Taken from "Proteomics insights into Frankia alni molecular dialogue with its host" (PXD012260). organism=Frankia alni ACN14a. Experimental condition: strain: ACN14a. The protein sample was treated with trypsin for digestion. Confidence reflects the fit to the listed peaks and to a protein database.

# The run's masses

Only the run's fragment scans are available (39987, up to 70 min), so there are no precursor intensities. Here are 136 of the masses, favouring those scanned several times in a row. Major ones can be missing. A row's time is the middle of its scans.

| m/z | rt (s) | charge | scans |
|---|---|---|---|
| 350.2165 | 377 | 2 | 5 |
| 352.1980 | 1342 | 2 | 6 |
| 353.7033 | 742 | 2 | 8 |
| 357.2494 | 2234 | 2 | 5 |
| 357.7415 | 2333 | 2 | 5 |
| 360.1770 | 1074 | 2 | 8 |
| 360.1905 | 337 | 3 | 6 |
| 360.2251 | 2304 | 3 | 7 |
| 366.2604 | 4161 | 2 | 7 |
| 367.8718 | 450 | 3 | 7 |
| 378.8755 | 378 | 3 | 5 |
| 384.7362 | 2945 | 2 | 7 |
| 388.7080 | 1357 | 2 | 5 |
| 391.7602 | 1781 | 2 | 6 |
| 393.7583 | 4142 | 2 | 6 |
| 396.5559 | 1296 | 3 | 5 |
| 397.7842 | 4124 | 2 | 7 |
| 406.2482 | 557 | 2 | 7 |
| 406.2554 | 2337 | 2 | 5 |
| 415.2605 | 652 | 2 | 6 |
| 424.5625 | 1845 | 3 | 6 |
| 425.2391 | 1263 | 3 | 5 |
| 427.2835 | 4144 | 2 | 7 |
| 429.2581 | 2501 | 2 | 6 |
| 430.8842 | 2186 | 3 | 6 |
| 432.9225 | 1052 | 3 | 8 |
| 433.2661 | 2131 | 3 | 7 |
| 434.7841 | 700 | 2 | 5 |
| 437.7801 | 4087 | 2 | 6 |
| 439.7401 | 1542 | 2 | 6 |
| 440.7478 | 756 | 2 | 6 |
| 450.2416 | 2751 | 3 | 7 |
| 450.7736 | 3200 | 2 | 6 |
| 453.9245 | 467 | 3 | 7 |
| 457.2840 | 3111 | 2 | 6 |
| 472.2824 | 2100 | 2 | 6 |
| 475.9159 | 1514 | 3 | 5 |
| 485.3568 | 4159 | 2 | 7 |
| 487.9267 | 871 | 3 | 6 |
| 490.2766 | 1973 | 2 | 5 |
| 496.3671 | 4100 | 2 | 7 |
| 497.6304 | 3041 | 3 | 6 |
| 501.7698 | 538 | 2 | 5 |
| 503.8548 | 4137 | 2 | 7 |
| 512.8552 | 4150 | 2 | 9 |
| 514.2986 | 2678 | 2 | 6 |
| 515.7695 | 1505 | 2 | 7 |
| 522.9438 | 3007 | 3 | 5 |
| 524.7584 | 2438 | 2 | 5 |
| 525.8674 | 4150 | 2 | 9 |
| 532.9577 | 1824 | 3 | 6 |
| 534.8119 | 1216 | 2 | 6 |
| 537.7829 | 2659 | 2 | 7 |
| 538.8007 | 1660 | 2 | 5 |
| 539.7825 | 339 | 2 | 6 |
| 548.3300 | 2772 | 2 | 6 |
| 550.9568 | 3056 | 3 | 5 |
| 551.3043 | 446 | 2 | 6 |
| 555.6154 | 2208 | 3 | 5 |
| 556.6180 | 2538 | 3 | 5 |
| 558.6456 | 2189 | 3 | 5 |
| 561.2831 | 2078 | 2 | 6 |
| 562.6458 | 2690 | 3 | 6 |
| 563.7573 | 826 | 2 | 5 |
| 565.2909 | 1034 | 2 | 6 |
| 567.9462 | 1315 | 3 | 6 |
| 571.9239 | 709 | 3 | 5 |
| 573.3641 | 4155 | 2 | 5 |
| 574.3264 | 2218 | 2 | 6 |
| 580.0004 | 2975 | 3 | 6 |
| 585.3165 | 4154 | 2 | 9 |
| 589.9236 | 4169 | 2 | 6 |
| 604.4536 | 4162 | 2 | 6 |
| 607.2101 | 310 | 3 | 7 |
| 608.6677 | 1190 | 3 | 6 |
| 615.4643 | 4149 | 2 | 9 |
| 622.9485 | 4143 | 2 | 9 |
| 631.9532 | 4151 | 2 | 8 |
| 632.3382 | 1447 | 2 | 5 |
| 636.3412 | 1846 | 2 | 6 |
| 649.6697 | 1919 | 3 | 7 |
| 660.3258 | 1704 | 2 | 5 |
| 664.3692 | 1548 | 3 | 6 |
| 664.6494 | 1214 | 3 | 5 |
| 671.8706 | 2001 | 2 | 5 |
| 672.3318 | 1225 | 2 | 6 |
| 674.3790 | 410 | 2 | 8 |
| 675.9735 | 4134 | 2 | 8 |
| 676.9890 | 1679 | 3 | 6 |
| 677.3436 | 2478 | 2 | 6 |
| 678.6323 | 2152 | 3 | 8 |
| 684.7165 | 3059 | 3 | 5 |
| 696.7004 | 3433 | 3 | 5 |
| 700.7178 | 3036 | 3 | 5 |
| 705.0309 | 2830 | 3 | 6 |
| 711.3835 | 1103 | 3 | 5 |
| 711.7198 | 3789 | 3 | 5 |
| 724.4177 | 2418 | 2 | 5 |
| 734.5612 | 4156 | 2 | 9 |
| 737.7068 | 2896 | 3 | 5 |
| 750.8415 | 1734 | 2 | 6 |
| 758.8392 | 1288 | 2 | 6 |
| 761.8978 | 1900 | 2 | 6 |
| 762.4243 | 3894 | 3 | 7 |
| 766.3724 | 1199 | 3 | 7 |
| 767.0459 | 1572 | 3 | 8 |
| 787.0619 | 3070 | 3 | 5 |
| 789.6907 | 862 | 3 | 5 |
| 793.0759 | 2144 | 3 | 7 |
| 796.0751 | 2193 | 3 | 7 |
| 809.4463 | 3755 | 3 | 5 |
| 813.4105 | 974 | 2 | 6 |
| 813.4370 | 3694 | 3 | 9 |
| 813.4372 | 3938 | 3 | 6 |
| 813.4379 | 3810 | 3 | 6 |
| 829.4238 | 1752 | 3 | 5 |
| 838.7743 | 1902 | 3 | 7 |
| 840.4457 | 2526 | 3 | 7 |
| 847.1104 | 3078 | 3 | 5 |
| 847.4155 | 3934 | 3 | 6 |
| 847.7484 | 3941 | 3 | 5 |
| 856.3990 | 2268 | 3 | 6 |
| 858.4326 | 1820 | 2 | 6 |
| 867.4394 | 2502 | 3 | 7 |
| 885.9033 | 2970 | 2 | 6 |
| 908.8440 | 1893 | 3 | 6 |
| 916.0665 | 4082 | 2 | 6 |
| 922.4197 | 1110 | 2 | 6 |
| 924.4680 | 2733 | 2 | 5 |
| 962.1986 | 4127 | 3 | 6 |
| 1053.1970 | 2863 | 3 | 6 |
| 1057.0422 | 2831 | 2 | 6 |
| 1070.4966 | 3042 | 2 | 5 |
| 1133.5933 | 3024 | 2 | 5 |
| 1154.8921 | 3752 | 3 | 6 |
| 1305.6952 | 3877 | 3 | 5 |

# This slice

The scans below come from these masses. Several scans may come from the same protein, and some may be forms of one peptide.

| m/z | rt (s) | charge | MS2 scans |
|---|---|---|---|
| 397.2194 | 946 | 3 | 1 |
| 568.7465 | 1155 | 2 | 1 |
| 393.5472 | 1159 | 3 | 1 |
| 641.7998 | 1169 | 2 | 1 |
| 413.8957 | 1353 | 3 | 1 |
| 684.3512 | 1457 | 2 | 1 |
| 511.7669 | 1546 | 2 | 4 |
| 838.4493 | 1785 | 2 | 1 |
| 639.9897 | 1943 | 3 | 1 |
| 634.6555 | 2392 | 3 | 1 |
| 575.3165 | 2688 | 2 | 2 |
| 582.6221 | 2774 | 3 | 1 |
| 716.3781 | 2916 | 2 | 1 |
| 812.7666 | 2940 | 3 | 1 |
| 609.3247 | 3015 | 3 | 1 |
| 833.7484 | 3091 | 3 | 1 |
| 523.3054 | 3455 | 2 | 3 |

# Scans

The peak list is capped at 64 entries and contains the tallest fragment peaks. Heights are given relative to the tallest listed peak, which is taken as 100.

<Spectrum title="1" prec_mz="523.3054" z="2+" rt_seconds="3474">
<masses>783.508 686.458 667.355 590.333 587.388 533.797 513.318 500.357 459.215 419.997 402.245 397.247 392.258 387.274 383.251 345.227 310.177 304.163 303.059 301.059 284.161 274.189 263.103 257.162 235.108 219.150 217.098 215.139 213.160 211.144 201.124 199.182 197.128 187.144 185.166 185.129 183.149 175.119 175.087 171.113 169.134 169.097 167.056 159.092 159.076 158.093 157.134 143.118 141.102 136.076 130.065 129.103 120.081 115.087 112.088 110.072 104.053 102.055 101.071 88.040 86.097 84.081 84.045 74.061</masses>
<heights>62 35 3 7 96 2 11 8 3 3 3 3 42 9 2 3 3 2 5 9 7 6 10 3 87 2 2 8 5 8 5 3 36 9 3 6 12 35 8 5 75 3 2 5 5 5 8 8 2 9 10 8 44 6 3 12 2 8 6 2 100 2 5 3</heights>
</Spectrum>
Best match: DFPVSLLVR (prob. 99%)
Protein: Maltooligosyl trehalose synthase ((1, 4)-alpha-D-glucan 1-alpha-D-glucosylmutase) (treY, Q0RNX0)
Ion assignments:
86.097,imm(L/I)
88.040,a1
112.088,imm(R-NH3)
120.081,imm(F)
158.093,y1-NH3
169.134,PV-CO internal
175.119,y1
185.166,LV-CO internal
197.128,PV internal
201.124,SL internal
213.160,LV internal
235.108,a2
257.162,y2-NH3
263.103,b2
274.189,y2
284.161,PVS internal
383.251,y7-H2O++
387.274,y3
392.258,y7++
397.247,PVSL internal
500.357,y4
587.388,y5
686.458,y6
783.508,y7

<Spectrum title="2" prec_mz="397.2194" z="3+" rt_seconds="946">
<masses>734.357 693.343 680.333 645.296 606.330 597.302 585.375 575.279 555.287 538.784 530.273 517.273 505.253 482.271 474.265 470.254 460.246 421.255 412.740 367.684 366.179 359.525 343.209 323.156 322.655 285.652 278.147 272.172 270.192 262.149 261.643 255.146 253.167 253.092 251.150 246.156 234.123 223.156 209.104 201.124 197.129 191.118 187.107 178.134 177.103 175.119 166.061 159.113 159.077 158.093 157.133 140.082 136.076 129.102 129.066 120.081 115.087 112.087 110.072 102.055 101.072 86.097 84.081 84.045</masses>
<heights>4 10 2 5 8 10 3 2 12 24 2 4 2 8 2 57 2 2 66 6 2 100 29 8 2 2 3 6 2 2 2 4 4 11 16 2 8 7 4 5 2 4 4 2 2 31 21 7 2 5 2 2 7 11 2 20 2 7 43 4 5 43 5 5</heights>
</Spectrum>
Best match: IHDLRPDAPR (prob. 99%)
Protein: Chitooligosaccharide deacetylase (Nodulation protein B homolog) (Partial match) (FRAAL4911, Q0RG37)
Ion assignments:
86.097,imm(L/I)
110.072,imm(H)
112.087,imm(R-NH3)
158.093,y1-NH3
175.119,y1
223.156,a2
251.150,b2
253.092,HD internal
255.146,y2-NH3
270.192,LR internal
272.172,y2
278.147,y5++
343.209,y3
359.525,y9+++
366.179,b3
412.740,y7++
470.254,y8++
482.271,DLRP internal
530.273,y9-NH3++
538.784,y9++
555.287,y5

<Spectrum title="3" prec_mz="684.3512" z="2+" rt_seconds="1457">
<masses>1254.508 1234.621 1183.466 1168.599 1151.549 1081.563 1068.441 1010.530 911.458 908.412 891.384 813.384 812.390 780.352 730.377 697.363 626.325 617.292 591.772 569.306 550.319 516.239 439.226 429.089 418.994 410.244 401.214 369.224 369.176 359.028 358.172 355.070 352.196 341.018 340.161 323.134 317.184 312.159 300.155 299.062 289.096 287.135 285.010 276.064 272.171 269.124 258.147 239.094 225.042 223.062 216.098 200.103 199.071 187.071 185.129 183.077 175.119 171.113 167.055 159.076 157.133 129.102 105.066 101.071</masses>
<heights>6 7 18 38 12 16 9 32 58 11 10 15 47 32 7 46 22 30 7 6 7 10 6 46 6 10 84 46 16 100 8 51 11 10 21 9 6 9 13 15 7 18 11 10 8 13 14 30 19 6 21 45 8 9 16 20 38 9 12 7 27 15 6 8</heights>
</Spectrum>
Best match: AQSAVVDAGAEPPR (prob. 99%)
Protein: Chitooligosaccharide deacetylase (Nodulation protein B homolog) (Partial match) (FRAAL4911, Q0RG37)
Ion assignments:
101.071,imm(Q)
175.119,y1
183.077,b2-NH3
200.103,b2
258.147,SAV internal
269.124,b3-H2O
272.171,y2
287.135,b3
340.161,b4-H2O
352.196,y3-NH3
358.172,b4
369.224,y3
439.226,b5-H2O
569.306,y5
626.325,y6
697.363,y7
812.390,y8
911.458,y9
1010.530,y10
1081.563,y11
1168.599,y12

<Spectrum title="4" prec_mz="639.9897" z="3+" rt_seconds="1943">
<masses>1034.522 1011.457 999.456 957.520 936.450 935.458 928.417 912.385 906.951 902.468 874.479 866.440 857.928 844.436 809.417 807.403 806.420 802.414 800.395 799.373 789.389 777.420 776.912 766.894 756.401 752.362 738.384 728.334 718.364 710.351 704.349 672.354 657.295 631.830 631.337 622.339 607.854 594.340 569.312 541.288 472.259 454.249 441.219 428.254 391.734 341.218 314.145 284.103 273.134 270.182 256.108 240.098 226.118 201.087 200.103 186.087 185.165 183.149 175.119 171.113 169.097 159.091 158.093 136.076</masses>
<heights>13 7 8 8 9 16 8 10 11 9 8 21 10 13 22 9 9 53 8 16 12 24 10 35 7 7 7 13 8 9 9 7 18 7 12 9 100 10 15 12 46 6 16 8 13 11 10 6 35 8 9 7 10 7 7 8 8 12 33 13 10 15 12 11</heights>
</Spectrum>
Best match: NWPLTM[+15.9949]TTLSTHDTKR (prob. 85%); alternatively NAQAGGETSRAPSAPSLFR at M+1 (prob. 10%)
More than one peptide fits the precursor and some of the fragments.
Protein: Maltooligosyl trehalose synthase ((1, 4)-alpha-D-glucan 1-alpha-D-glucosylmutase) (treY, Q0RNX0)
Ion assignments, taking the likeliest candidate:
158.093,y1-NH3
159.091,imm(W)
175.119,y1
273.134,a2
284.103,b2-NH3
672.354,y12-CH4SO++
704.349,y12++
752.362,y13-NH3++
777.420,y14-CH4SO++
799.373,b14-H2O++
809.417,y14++
844.436,y7
902.468,y15++
957.520,y8
Likely interfering peptide: EQELHVALAEAATDHER (3+), giving y3 441.219, y5 657.295, y6 728.334, b7 807.403, y8 928.417, y9 999.456

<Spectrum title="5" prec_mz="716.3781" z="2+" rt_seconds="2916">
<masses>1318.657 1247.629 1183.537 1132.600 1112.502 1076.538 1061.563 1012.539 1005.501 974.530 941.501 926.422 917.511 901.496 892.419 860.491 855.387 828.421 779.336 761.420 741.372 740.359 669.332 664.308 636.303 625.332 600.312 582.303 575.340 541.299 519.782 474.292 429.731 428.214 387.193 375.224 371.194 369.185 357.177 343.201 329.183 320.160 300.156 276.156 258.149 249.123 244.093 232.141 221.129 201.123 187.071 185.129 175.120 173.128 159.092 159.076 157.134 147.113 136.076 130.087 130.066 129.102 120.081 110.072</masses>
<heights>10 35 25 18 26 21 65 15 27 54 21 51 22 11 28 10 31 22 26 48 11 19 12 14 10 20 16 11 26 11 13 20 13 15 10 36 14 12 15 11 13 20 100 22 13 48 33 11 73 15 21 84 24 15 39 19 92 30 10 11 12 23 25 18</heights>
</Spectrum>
Best match: LADASGGVWTVVEK (prob. 99%)
Protein: Maltooligosyl trehalose synthase ((1, 4)-alpha-D-glucan 1-alpha-D-glucosylmutase) (treY, Q0RNX0)
Ion assignments:
129.102,y1-H2O
130.087,y1-NH3
147.113,y1
157.134,a2
159.076,AS internal
159.092,imm(W)
173.128,TV-CO internal
185.129,b2
187.071,AD internal
201.123,TV internal
276.156,y2
300.156,b3
371.194,b4
375.224,y3
474.292,y4
575.340,y5
761.420,y6
860.491,y7
917.511,y8
974.530,y9
1061.563,y10
1132.600,y11
1247.629,y12
1318.657,y13
Likely interfering peptide: TFAWADDSTYVR (2+), giving y1 175.120, b2 249.123, b3 320.160, y5 625.332, y6 740.359, y7 855.387, y8 926.422, y9 1112.502, y10 1183.537

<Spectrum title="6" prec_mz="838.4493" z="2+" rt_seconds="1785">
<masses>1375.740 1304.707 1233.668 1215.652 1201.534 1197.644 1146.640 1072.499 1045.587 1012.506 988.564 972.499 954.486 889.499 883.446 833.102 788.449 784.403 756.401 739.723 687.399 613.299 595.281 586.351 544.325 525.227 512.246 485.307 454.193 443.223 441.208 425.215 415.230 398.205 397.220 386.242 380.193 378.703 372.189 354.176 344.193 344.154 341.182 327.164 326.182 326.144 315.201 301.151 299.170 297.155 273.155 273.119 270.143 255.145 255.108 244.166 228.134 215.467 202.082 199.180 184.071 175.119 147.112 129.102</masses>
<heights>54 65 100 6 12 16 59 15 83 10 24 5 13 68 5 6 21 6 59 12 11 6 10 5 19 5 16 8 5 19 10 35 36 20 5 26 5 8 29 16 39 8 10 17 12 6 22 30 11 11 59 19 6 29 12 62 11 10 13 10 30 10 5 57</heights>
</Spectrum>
Best match: GSGVAASTGVTTTTVAAPK (prob. 99%)
Protein: Chitooligosaccharide deacetylase (Nodulation protein B homolog) (Partial match) (FRAAL4911, Q0RG37)
Ion assignments:
129.102,y1-H2O
147.112,y1
184.071,b3-H2O
202.082,b3
228.134,GVA internal
244.166,y2
273.155,a4
299.170,GVAA internal
301.151,b4
315.201,y3
344.193,a5
354.176,b5-H2O
372.189,b5
386.242,y4
415.230,a6
425.215,b6-H2O
443.223,b6
485.307,y5
512.246,b7-H2O
586.351,y6
613.299,b8-H2O
687.399,y7
788.449,y8
889.499,y9
988.564,y10
1045.587,y11
1146.640,y12
1215.652,y13-H2O
1233.668,y13
1304.707,y14
1375.740,y15

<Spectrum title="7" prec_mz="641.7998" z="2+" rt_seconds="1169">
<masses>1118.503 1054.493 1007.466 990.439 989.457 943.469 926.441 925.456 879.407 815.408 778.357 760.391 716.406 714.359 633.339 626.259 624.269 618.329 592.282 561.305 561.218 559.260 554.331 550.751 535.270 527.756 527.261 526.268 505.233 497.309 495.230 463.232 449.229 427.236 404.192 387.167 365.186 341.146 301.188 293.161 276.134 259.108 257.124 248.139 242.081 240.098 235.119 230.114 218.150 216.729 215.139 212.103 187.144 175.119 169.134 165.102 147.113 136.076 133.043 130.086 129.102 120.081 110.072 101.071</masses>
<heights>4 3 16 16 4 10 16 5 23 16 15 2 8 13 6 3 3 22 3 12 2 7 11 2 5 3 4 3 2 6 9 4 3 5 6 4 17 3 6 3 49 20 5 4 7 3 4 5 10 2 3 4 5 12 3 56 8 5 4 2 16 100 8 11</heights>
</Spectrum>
Best match: FQQTC[+57.0215]GPVM[+15.9949]AK (prob. 99%)
Protein: Maltooligosyl trehalose synthase ((1, 4)-alpha-D-glucan 1-alpha-D-glucosylmutase) (treY, Q0RNX0)
Ion assignments:
101.071,imm(Q)
120.081,imm(F)
129.102,y1-H2O
130.086,y1-NH3
133.043,imm(C(cam))
147.113,y1
212.103,QT-H2O internal
218.150,y2
230.114,QT internal
248.139,a2
257.124,QQ internal
259.108,b2-NH3
276.134,b2
301.188,y3-CH4SO
365.186,y3
387.167,b3-NH3
404.192,b3
495.230,y9-H2O++
497.309,y5-CH4SO
554.331,y6-CH4SO
559.260,y10-H2O++
561.305,y5
618.329,y6
714.359,y7-CH4SO
778.357,y7
815.408,y8-CH4SO
879.407,y8
943.469,y9-CH4SO
989.457,y9-H2O
990.439,y9-NH3
1007.466,y9
1118.503,y10-NH3

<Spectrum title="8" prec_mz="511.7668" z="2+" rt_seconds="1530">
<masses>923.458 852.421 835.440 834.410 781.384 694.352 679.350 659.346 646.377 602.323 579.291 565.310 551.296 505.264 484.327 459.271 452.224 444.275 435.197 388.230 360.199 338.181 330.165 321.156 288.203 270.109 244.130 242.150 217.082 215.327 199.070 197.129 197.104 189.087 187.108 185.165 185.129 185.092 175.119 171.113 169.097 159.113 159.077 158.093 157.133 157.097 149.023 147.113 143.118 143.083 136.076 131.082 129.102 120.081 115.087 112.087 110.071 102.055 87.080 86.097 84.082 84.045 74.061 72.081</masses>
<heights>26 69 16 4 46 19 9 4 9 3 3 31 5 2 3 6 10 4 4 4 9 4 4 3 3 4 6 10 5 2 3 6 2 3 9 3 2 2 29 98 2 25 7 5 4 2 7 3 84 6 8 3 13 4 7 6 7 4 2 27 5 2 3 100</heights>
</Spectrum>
Best match: VAASELNYR (prob. 99%)
Protein: Maltooligosyl trehalose synthase ((1, 4)-alpha-D-glucan 1-alpha-D-glucosylmutase) (treY, Q0RNX0)
Ion assignments:
72.081,imm(V)
84.045,imm(E-H2O)
86.097,imm(L/I)
102.055,imm(E)
112.087,imm(R-NH3)
115.087,AA-CO internal
131.082,AS-CO internal
136.076,imm(Y)
143.083,AA internal
143.118,a2
158.093,y1-NH3
159.077,AS internal
171.113,b2
175.119,y1
189.087,SE-CO internal
199.070,SE-H2O internal
217.082,SE internal
242.150,b3
321.156,y2-NH3
330.165,SEL internal
338.181,y2
435.197,y3-NH3
452.224,y3
565.310,y4
694.352,y5
781.384,y6
834.410,y7-H2O
852.421,y7
923.458,y8

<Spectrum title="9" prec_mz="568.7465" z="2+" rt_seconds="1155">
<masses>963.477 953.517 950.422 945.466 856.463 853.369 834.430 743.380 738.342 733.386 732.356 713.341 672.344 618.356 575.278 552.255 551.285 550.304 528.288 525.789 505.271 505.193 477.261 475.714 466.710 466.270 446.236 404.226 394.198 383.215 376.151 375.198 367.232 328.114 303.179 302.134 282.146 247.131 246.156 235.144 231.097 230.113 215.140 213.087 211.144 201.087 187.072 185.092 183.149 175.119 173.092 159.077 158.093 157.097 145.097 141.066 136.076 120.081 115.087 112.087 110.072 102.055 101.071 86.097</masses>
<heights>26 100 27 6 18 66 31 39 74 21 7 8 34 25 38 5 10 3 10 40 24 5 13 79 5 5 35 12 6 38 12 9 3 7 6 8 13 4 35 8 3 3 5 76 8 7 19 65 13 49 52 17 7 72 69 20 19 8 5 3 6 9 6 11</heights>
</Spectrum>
Best match: ADPDYEAEAR (prob. 99%)
Protein: Maltooligosyl trehalose synthase ((1, 4)-alpha-D-glucan 1-alpha-D-glucosylmutase) (treY, Q0RNX0)
Ion assignments:
102.055,imm(E)
112.087,imm(R-NH3)
136.076,imm(Y)
158.093,y1-NH3
159.077,a2
175.119,y1
187.072,b2
246.156,y2
328.114,DPD internal
375.198,y3
376.151,PDY internal
446.236,y4
466.710,y8-H2O++
475.714,y8++
505.193,PDYE internal
575.278,y5
738.342,y6
853.369,y7
950.422,y8
Likely interfering peptide: SPPLAGSPQGAR (2+), giving b2 185.092, b3 282.146, y3 303.179, b5 466.270, y5 528.288, y7 672.344, y8 743.380, y9 856.463, y10 953.517

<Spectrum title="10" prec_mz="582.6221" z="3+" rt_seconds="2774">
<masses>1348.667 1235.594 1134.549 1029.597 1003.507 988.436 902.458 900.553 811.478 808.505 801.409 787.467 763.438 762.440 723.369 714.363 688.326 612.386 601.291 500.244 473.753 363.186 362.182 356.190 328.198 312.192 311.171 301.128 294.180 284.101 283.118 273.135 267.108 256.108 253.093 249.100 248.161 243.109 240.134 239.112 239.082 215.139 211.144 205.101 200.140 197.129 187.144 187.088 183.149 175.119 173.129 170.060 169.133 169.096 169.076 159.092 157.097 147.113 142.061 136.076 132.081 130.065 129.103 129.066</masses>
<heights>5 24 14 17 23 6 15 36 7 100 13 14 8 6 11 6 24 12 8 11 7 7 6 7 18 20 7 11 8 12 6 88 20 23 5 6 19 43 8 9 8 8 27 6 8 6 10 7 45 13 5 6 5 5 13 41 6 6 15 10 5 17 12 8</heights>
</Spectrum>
Best match: NWPLTMTTLSTHDTK (prob. 99%)
Protein: Maltooligosyl trehalose synthase ((1, 4)-alpha-D-glucan 1-alpha-D-glucosylmutase) (treY, Q0RNX0)
Ion assignments:
129.103,y1-H2O
147.113,y1
159.092,imm(W)
248.161,y2
273.135,a2
283.118,b2-H2O
284.101,b2-NH3
294.180,PLT-H2O internal
301.128,b2
312.192,PLT internal
363.186,y3
500.244,y4
601.291,y5
688.326,y6
714.363,y13-H2O++
723.369,y13++
801.409,y7
902.458,y8
1003.507,y9
1134.549,y10
1235.594,y11
1348.667,y12

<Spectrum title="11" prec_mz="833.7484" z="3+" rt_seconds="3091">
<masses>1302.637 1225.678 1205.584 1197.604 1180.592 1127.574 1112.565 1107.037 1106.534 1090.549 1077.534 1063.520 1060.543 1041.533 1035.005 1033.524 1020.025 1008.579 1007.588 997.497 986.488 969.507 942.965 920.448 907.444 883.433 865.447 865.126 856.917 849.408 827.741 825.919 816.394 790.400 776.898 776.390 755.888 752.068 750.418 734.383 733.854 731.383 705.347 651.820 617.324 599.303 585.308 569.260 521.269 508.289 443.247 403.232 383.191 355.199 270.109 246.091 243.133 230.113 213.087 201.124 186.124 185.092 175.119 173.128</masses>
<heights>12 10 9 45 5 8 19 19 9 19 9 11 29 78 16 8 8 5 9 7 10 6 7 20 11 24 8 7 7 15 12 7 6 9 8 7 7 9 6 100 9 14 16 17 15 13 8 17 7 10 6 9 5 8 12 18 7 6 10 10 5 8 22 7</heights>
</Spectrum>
Best match: AGTFEGLRIDHPDGLADPEGYLR (prob. 99%)
Protein: Maltooligosyl trehalose synthase ((1, 4)-alpha-D-glucan 1-alpha-D-glucosylmutase) (treY, Q0RNX0)
Ion assignments:
175.119,y1
185.092,PD-CO internal
213.087,PD internal
230.113,b3
270.109,PDG internal
383.191,PDGL internal
508.289,y4
569.260,PDGLAD internal
599.303,b11++
651.820,y12++
705.347,b13++
733.854,b14++
734.383,y6
790.400,b15++
825.919,b16++
827.741,precursor-H2O+++
849.408,y7
883.433,b17++
920.448,y8
997.497,y18++
1033.524,y9
1060.543,b10
1090.549,y10
1106.534,b21++
1107.037,b21++ isotope
1180.592,b11-NH3
1197.604,b11
1205.584,y11
1302.637,y12

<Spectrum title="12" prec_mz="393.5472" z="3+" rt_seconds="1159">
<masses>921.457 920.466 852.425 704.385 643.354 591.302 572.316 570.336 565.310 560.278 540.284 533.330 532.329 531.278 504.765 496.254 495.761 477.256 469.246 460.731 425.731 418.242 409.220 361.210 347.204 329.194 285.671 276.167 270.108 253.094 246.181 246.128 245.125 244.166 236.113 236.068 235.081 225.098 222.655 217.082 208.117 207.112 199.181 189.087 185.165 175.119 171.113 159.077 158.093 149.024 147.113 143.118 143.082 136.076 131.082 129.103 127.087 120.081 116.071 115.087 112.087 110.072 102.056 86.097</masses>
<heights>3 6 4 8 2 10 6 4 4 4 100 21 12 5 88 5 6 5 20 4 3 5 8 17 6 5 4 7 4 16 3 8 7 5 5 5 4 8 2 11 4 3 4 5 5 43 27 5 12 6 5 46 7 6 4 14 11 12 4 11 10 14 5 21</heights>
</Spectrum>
Best match: VAASELNYRR (prob. 99%)
Protein: Maltooligosyl trehalose synthase ((1, 4)-alpha-D-glucan 1-alpha-D-glucosylmutase) (treY, Q0RNX0)
Ion assignments:
86.097,imm(L/I)
102.056,imm(E)
112.087,imm(R-NH3)
115.087,AA-CO internal
131.082,AS-CO internal
136.076,imm(Y)
143.082,AA internal
143.118,a2
158.093,y1-NH3
159.077,AS internal
171.113,b2
175.119,y1
189.087,SE-CO internal
217.082,SE internal
361.210,y5++
425.731,y6++
460.731,y7-NH3++
469.246,y7++
477.256,y3-NH3
495.761,y8-H2O++
496.254,y8-NH3++
504.765,y8++
531.278,y9-H2O++
540.284,y9++
591.302,y4-NH3
704.385,y5-NH3
920.466,y7-NH3

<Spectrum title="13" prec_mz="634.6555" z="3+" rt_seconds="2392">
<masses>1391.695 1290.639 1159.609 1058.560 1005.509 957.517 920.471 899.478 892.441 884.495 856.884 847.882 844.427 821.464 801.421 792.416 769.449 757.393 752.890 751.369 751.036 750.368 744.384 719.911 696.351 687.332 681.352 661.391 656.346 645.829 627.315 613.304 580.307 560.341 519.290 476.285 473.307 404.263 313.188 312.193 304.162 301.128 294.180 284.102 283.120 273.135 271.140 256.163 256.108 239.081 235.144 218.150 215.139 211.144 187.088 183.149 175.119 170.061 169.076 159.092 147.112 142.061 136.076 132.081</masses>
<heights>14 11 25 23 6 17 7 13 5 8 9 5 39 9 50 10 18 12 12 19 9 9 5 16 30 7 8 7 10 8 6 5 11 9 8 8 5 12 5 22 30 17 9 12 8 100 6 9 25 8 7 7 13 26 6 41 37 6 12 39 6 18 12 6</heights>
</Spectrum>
Compared with scan 4, this peptide measures about 16.00 Da lighter. Shared peaks include that scan's y1, y7 and y8. Moved by the same mass, divided by the ion's charge: scan 4's y12++ to 696.351, y14++ to 801.421.
Best match: NWPLTMTTLSTHDTKR (prob. 99%)
Protein: Maltooligosyl trehalose synthase ((1, 4)-alpha-D-glucan 1-alpha-D-glucosylmutase) (treY, Q0RNX0)
Ion assignments:
159.092,imm(W)
175.119,y1
183.149,PL-CO internal
211.144,PL internal
215.139,LT internal
273.135,a2
283.120,b2-H2O
284.102,b2-NH3
294.180,PLT-H2O internal
301.128,b2
312.193,PLT internal
404.263,y3
519.290,y4
580.307,y10++
645.829,y11++
656.346,y5
696.351,y12++
744.384,y13-NH3++
752.890,y13++
757.393,y6
792.416,y14-H2O++
801.421,y14++
844.427,y7
957.517,y8
1058.560,y9
1159.609,y10
1290.639,y11
1391.695,y12

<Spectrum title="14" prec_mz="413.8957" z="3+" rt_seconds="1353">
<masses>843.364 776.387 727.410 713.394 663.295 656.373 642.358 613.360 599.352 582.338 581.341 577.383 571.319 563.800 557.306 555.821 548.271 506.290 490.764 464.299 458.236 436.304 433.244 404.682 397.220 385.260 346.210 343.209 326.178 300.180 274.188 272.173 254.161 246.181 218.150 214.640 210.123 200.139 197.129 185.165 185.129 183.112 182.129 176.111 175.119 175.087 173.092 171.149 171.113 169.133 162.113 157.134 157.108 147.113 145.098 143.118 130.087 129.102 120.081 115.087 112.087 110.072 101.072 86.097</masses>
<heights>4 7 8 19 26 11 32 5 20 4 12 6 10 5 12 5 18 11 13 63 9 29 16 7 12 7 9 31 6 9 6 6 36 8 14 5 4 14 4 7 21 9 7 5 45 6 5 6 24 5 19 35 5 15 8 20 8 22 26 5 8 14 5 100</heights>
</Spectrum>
Best match: RPPLLDDSGAAK (prob. 99%)
Protein: Maltooligosyl trehalose synthase ((1, 4)-alpha-D-glucan 1-alpha-D-glucosylmutase) (treY, Q0RNX0)
Ion assignments:
86.097,imm(L/I)
112.087,imm(R-NH3)
129.102,y1-H2O
130.087,y1-NH3
145.098,y3++
147.113,y1
176.111,b3++
200.139,y2-H2O
218.150,y2
254.161,b2
346.210,y4
433.244,y5
436.304,a4
464.299,b4
548.271,y6
577.383,b5
663.295,y7
776.387,y8

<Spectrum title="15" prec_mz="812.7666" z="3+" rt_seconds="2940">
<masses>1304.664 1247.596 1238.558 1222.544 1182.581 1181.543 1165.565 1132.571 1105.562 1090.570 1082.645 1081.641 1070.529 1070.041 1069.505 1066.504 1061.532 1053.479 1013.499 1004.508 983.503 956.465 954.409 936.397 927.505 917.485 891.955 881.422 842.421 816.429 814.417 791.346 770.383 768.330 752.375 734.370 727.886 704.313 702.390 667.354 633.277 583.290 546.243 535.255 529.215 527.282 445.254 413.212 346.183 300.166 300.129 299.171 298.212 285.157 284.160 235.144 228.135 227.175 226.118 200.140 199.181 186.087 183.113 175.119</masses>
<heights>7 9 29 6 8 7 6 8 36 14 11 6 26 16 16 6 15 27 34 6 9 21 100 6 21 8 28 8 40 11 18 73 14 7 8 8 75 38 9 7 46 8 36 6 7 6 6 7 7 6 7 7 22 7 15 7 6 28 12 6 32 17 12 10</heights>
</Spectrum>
Best match: LIALNEVGGDPARFPAFTTGHPR (prob. 90%)
Protein: Maltooligosyl trehalose synthase ((1, 4)-alpha-D-glucan 1-alpha-D-glucosylmutase) (treY, Q0RNX0)
Ion assignments:
175.119,y1
199.181,a2
227.175,b2
298.212,b3
299.171,ALN internal
727.886,y13++
842.421,y16++
891.955,y17++
983.503,y9
1013.499,y19++
1061.532,y20-NH3++
1070.041,y20++
1105.562,y21++
Likely interfering peptide: RLPDGQFLYVDAGSTNGSLVNGR (3+), giving y3 346.183, y4 445.254, b6 667.354, y7 702.390, b7 814.417, y8 816.429, y9 917.485, b8 927.505, y10 1004.508, b9 1090.570, y12 1132.571, y13 1247.596, b11 1304.664

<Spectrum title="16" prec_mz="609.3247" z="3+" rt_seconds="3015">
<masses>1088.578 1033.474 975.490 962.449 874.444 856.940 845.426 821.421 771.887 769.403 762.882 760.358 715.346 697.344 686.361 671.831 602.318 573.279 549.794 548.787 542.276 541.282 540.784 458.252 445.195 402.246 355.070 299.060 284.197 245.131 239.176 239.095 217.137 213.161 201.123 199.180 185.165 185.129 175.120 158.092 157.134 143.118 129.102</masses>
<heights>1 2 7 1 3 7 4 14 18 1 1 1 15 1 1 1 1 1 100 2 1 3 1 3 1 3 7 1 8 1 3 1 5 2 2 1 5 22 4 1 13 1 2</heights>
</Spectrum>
Best match: LAVLSEDPRGWAEVAGR (prob. 99%)
Protein: Maltooligosyl trehalose synthase ((1, 4)-alpha-D-glucan 1-alpha-D-glucosylmutase) (treY, Q0RNX0)
Ion assignments:
157.134,a2
158.092,y1-NH3
175.120,y1
185.129,b2
185.165,VL-CO internal
201.123,LS internal
213.161,VL internal
284.197,b3
402.246,y4
445.195,LSED internal
540.784,y10-H2O++
541.282,y10-NH3++
549.794,y10++
671.831,y12++
697.344,PRGWAE internal
715.346,y13++
762.882,y14-H2O++
771.887,y14++
821.421,y15++
845.426,y8
856.940,y16++

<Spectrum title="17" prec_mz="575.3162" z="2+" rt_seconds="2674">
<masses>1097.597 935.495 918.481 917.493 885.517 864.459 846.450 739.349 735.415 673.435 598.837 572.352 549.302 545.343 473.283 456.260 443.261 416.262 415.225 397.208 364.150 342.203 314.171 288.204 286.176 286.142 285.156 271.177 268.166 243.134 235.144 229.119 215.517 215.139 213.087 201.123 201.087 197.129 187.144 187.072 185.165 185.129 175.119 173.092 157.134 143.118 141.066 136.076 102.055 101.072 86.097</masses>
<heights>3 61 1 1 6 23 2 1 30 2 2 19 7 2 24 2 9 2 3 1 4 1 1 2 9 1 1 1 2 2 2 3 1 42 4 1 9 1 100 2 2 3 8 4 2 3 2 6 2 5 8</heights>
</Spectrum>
Best match: TLAEYVGQLR (prob. 99%)
Protein: N5-carboxyaminoimidazole ribonucleotide mutase (purE, Q0RB99)
Ion assignments:
86.097,imm(L/I)
101.072,imm(Q)
102.055,imm(E)
136.076,imm(Y)
157.134,LA-CO internal
173.092,AE-CO internal
175.119,y1
185.129,LA internal
187.144,a2
197.129,b2-H2O
201.087,AE internal
215.139,b2
268.166,b3-H2O
271.177,y2-NH3
285.156,VGQ internal
286.176,b3
288.204,y2
314.171,LAE internal
364.150,AEY internal
397.208,b4-H2O
416.262,y3
456.260,y4-NH3
473.283,y4
572.352,y5
735.415,y6
846.450,y7-H2O
864.459,y7
917.493,y8-H2O
935.495,y8

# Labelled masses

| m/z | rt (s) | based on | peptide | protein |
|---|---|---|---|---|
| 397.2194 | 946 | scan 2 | IHDLRPDAPR | Chitooligosaccharide deacetylase (Nodulation protein B homolog) (Partial match) (Q0RG37) |
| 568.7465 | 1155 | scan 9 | ADPDYEAEAR | treY |
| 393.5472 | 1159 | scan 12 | VAASELNYRR | treY |
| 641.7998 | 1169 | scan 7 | FQQTC[+57.0215]GPVM[+15.9949]AK | treY |
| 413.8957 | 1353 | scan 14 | RPPLLDDSGAAK | treY |
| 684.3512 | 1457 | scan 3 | AQSAVVDAGAEPPR | Chitooligosaccharide deacetylase (Nodulation protein B homolog) (Partial match) (Q0RG37) |
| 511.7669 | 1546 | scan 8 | VAASELNYR | treY |
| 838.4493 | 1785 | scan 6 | GSGVAASTGVTTTTVAAPK | Chitooligosaccharide deacetylase (Nodulation protein B homolog) (Partial match) (Q0RG37) |
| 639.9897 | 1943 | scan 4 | NWPLTM[+15.9949]TTLSTHDTKR | treY |
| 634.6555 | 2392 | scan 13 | NWPLTMTTLSTHDTKR | treY |
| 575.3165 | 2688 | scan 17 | TLAEYVGQLR | purE |
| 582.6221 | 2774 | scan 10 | NWPLTMTTLSTHDTK | treY |
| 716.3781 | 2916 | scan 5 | LADASGGVWTVVEK | treY |
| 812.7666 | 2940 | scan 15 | LIALNEVGGDPARFPAFTTGHPR | treY |
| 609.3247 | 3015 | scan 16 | LAVLSEDPRGWAEVAGR | treY |
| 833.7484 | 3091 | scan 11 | AGTFEGLRIDHPDGLADPEGYLR | treY |
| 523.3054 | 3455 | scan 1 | DFPVSLLVR | treY |

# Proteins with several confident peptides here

- Scans 1, 4, 5, 7, 8, 9, 10, 11, 12, 13, 14, 15 and 16: 12 peptides of Maltooligosyl trehalose synthase ((1, 4)-alpha-D-glucan 1-alpha-D-glucosylmutase) (treY, Q0RNX0). These scans cover residues 197-206, 237-259, 261-274, 323-332, 438-448, 461-483, 499-514, 522-538, 698-709 and 806-814 of its 815 residues.
- Scans 2, 3 and 6: 3 peptides of Chitooligosaccharide deacetylase (Nodulation protein B homolog) (Partial match) (FRAAL4911, Q0RG37). These scans cover residues 39-57, 63-72 and 154-167 of its 255 residues.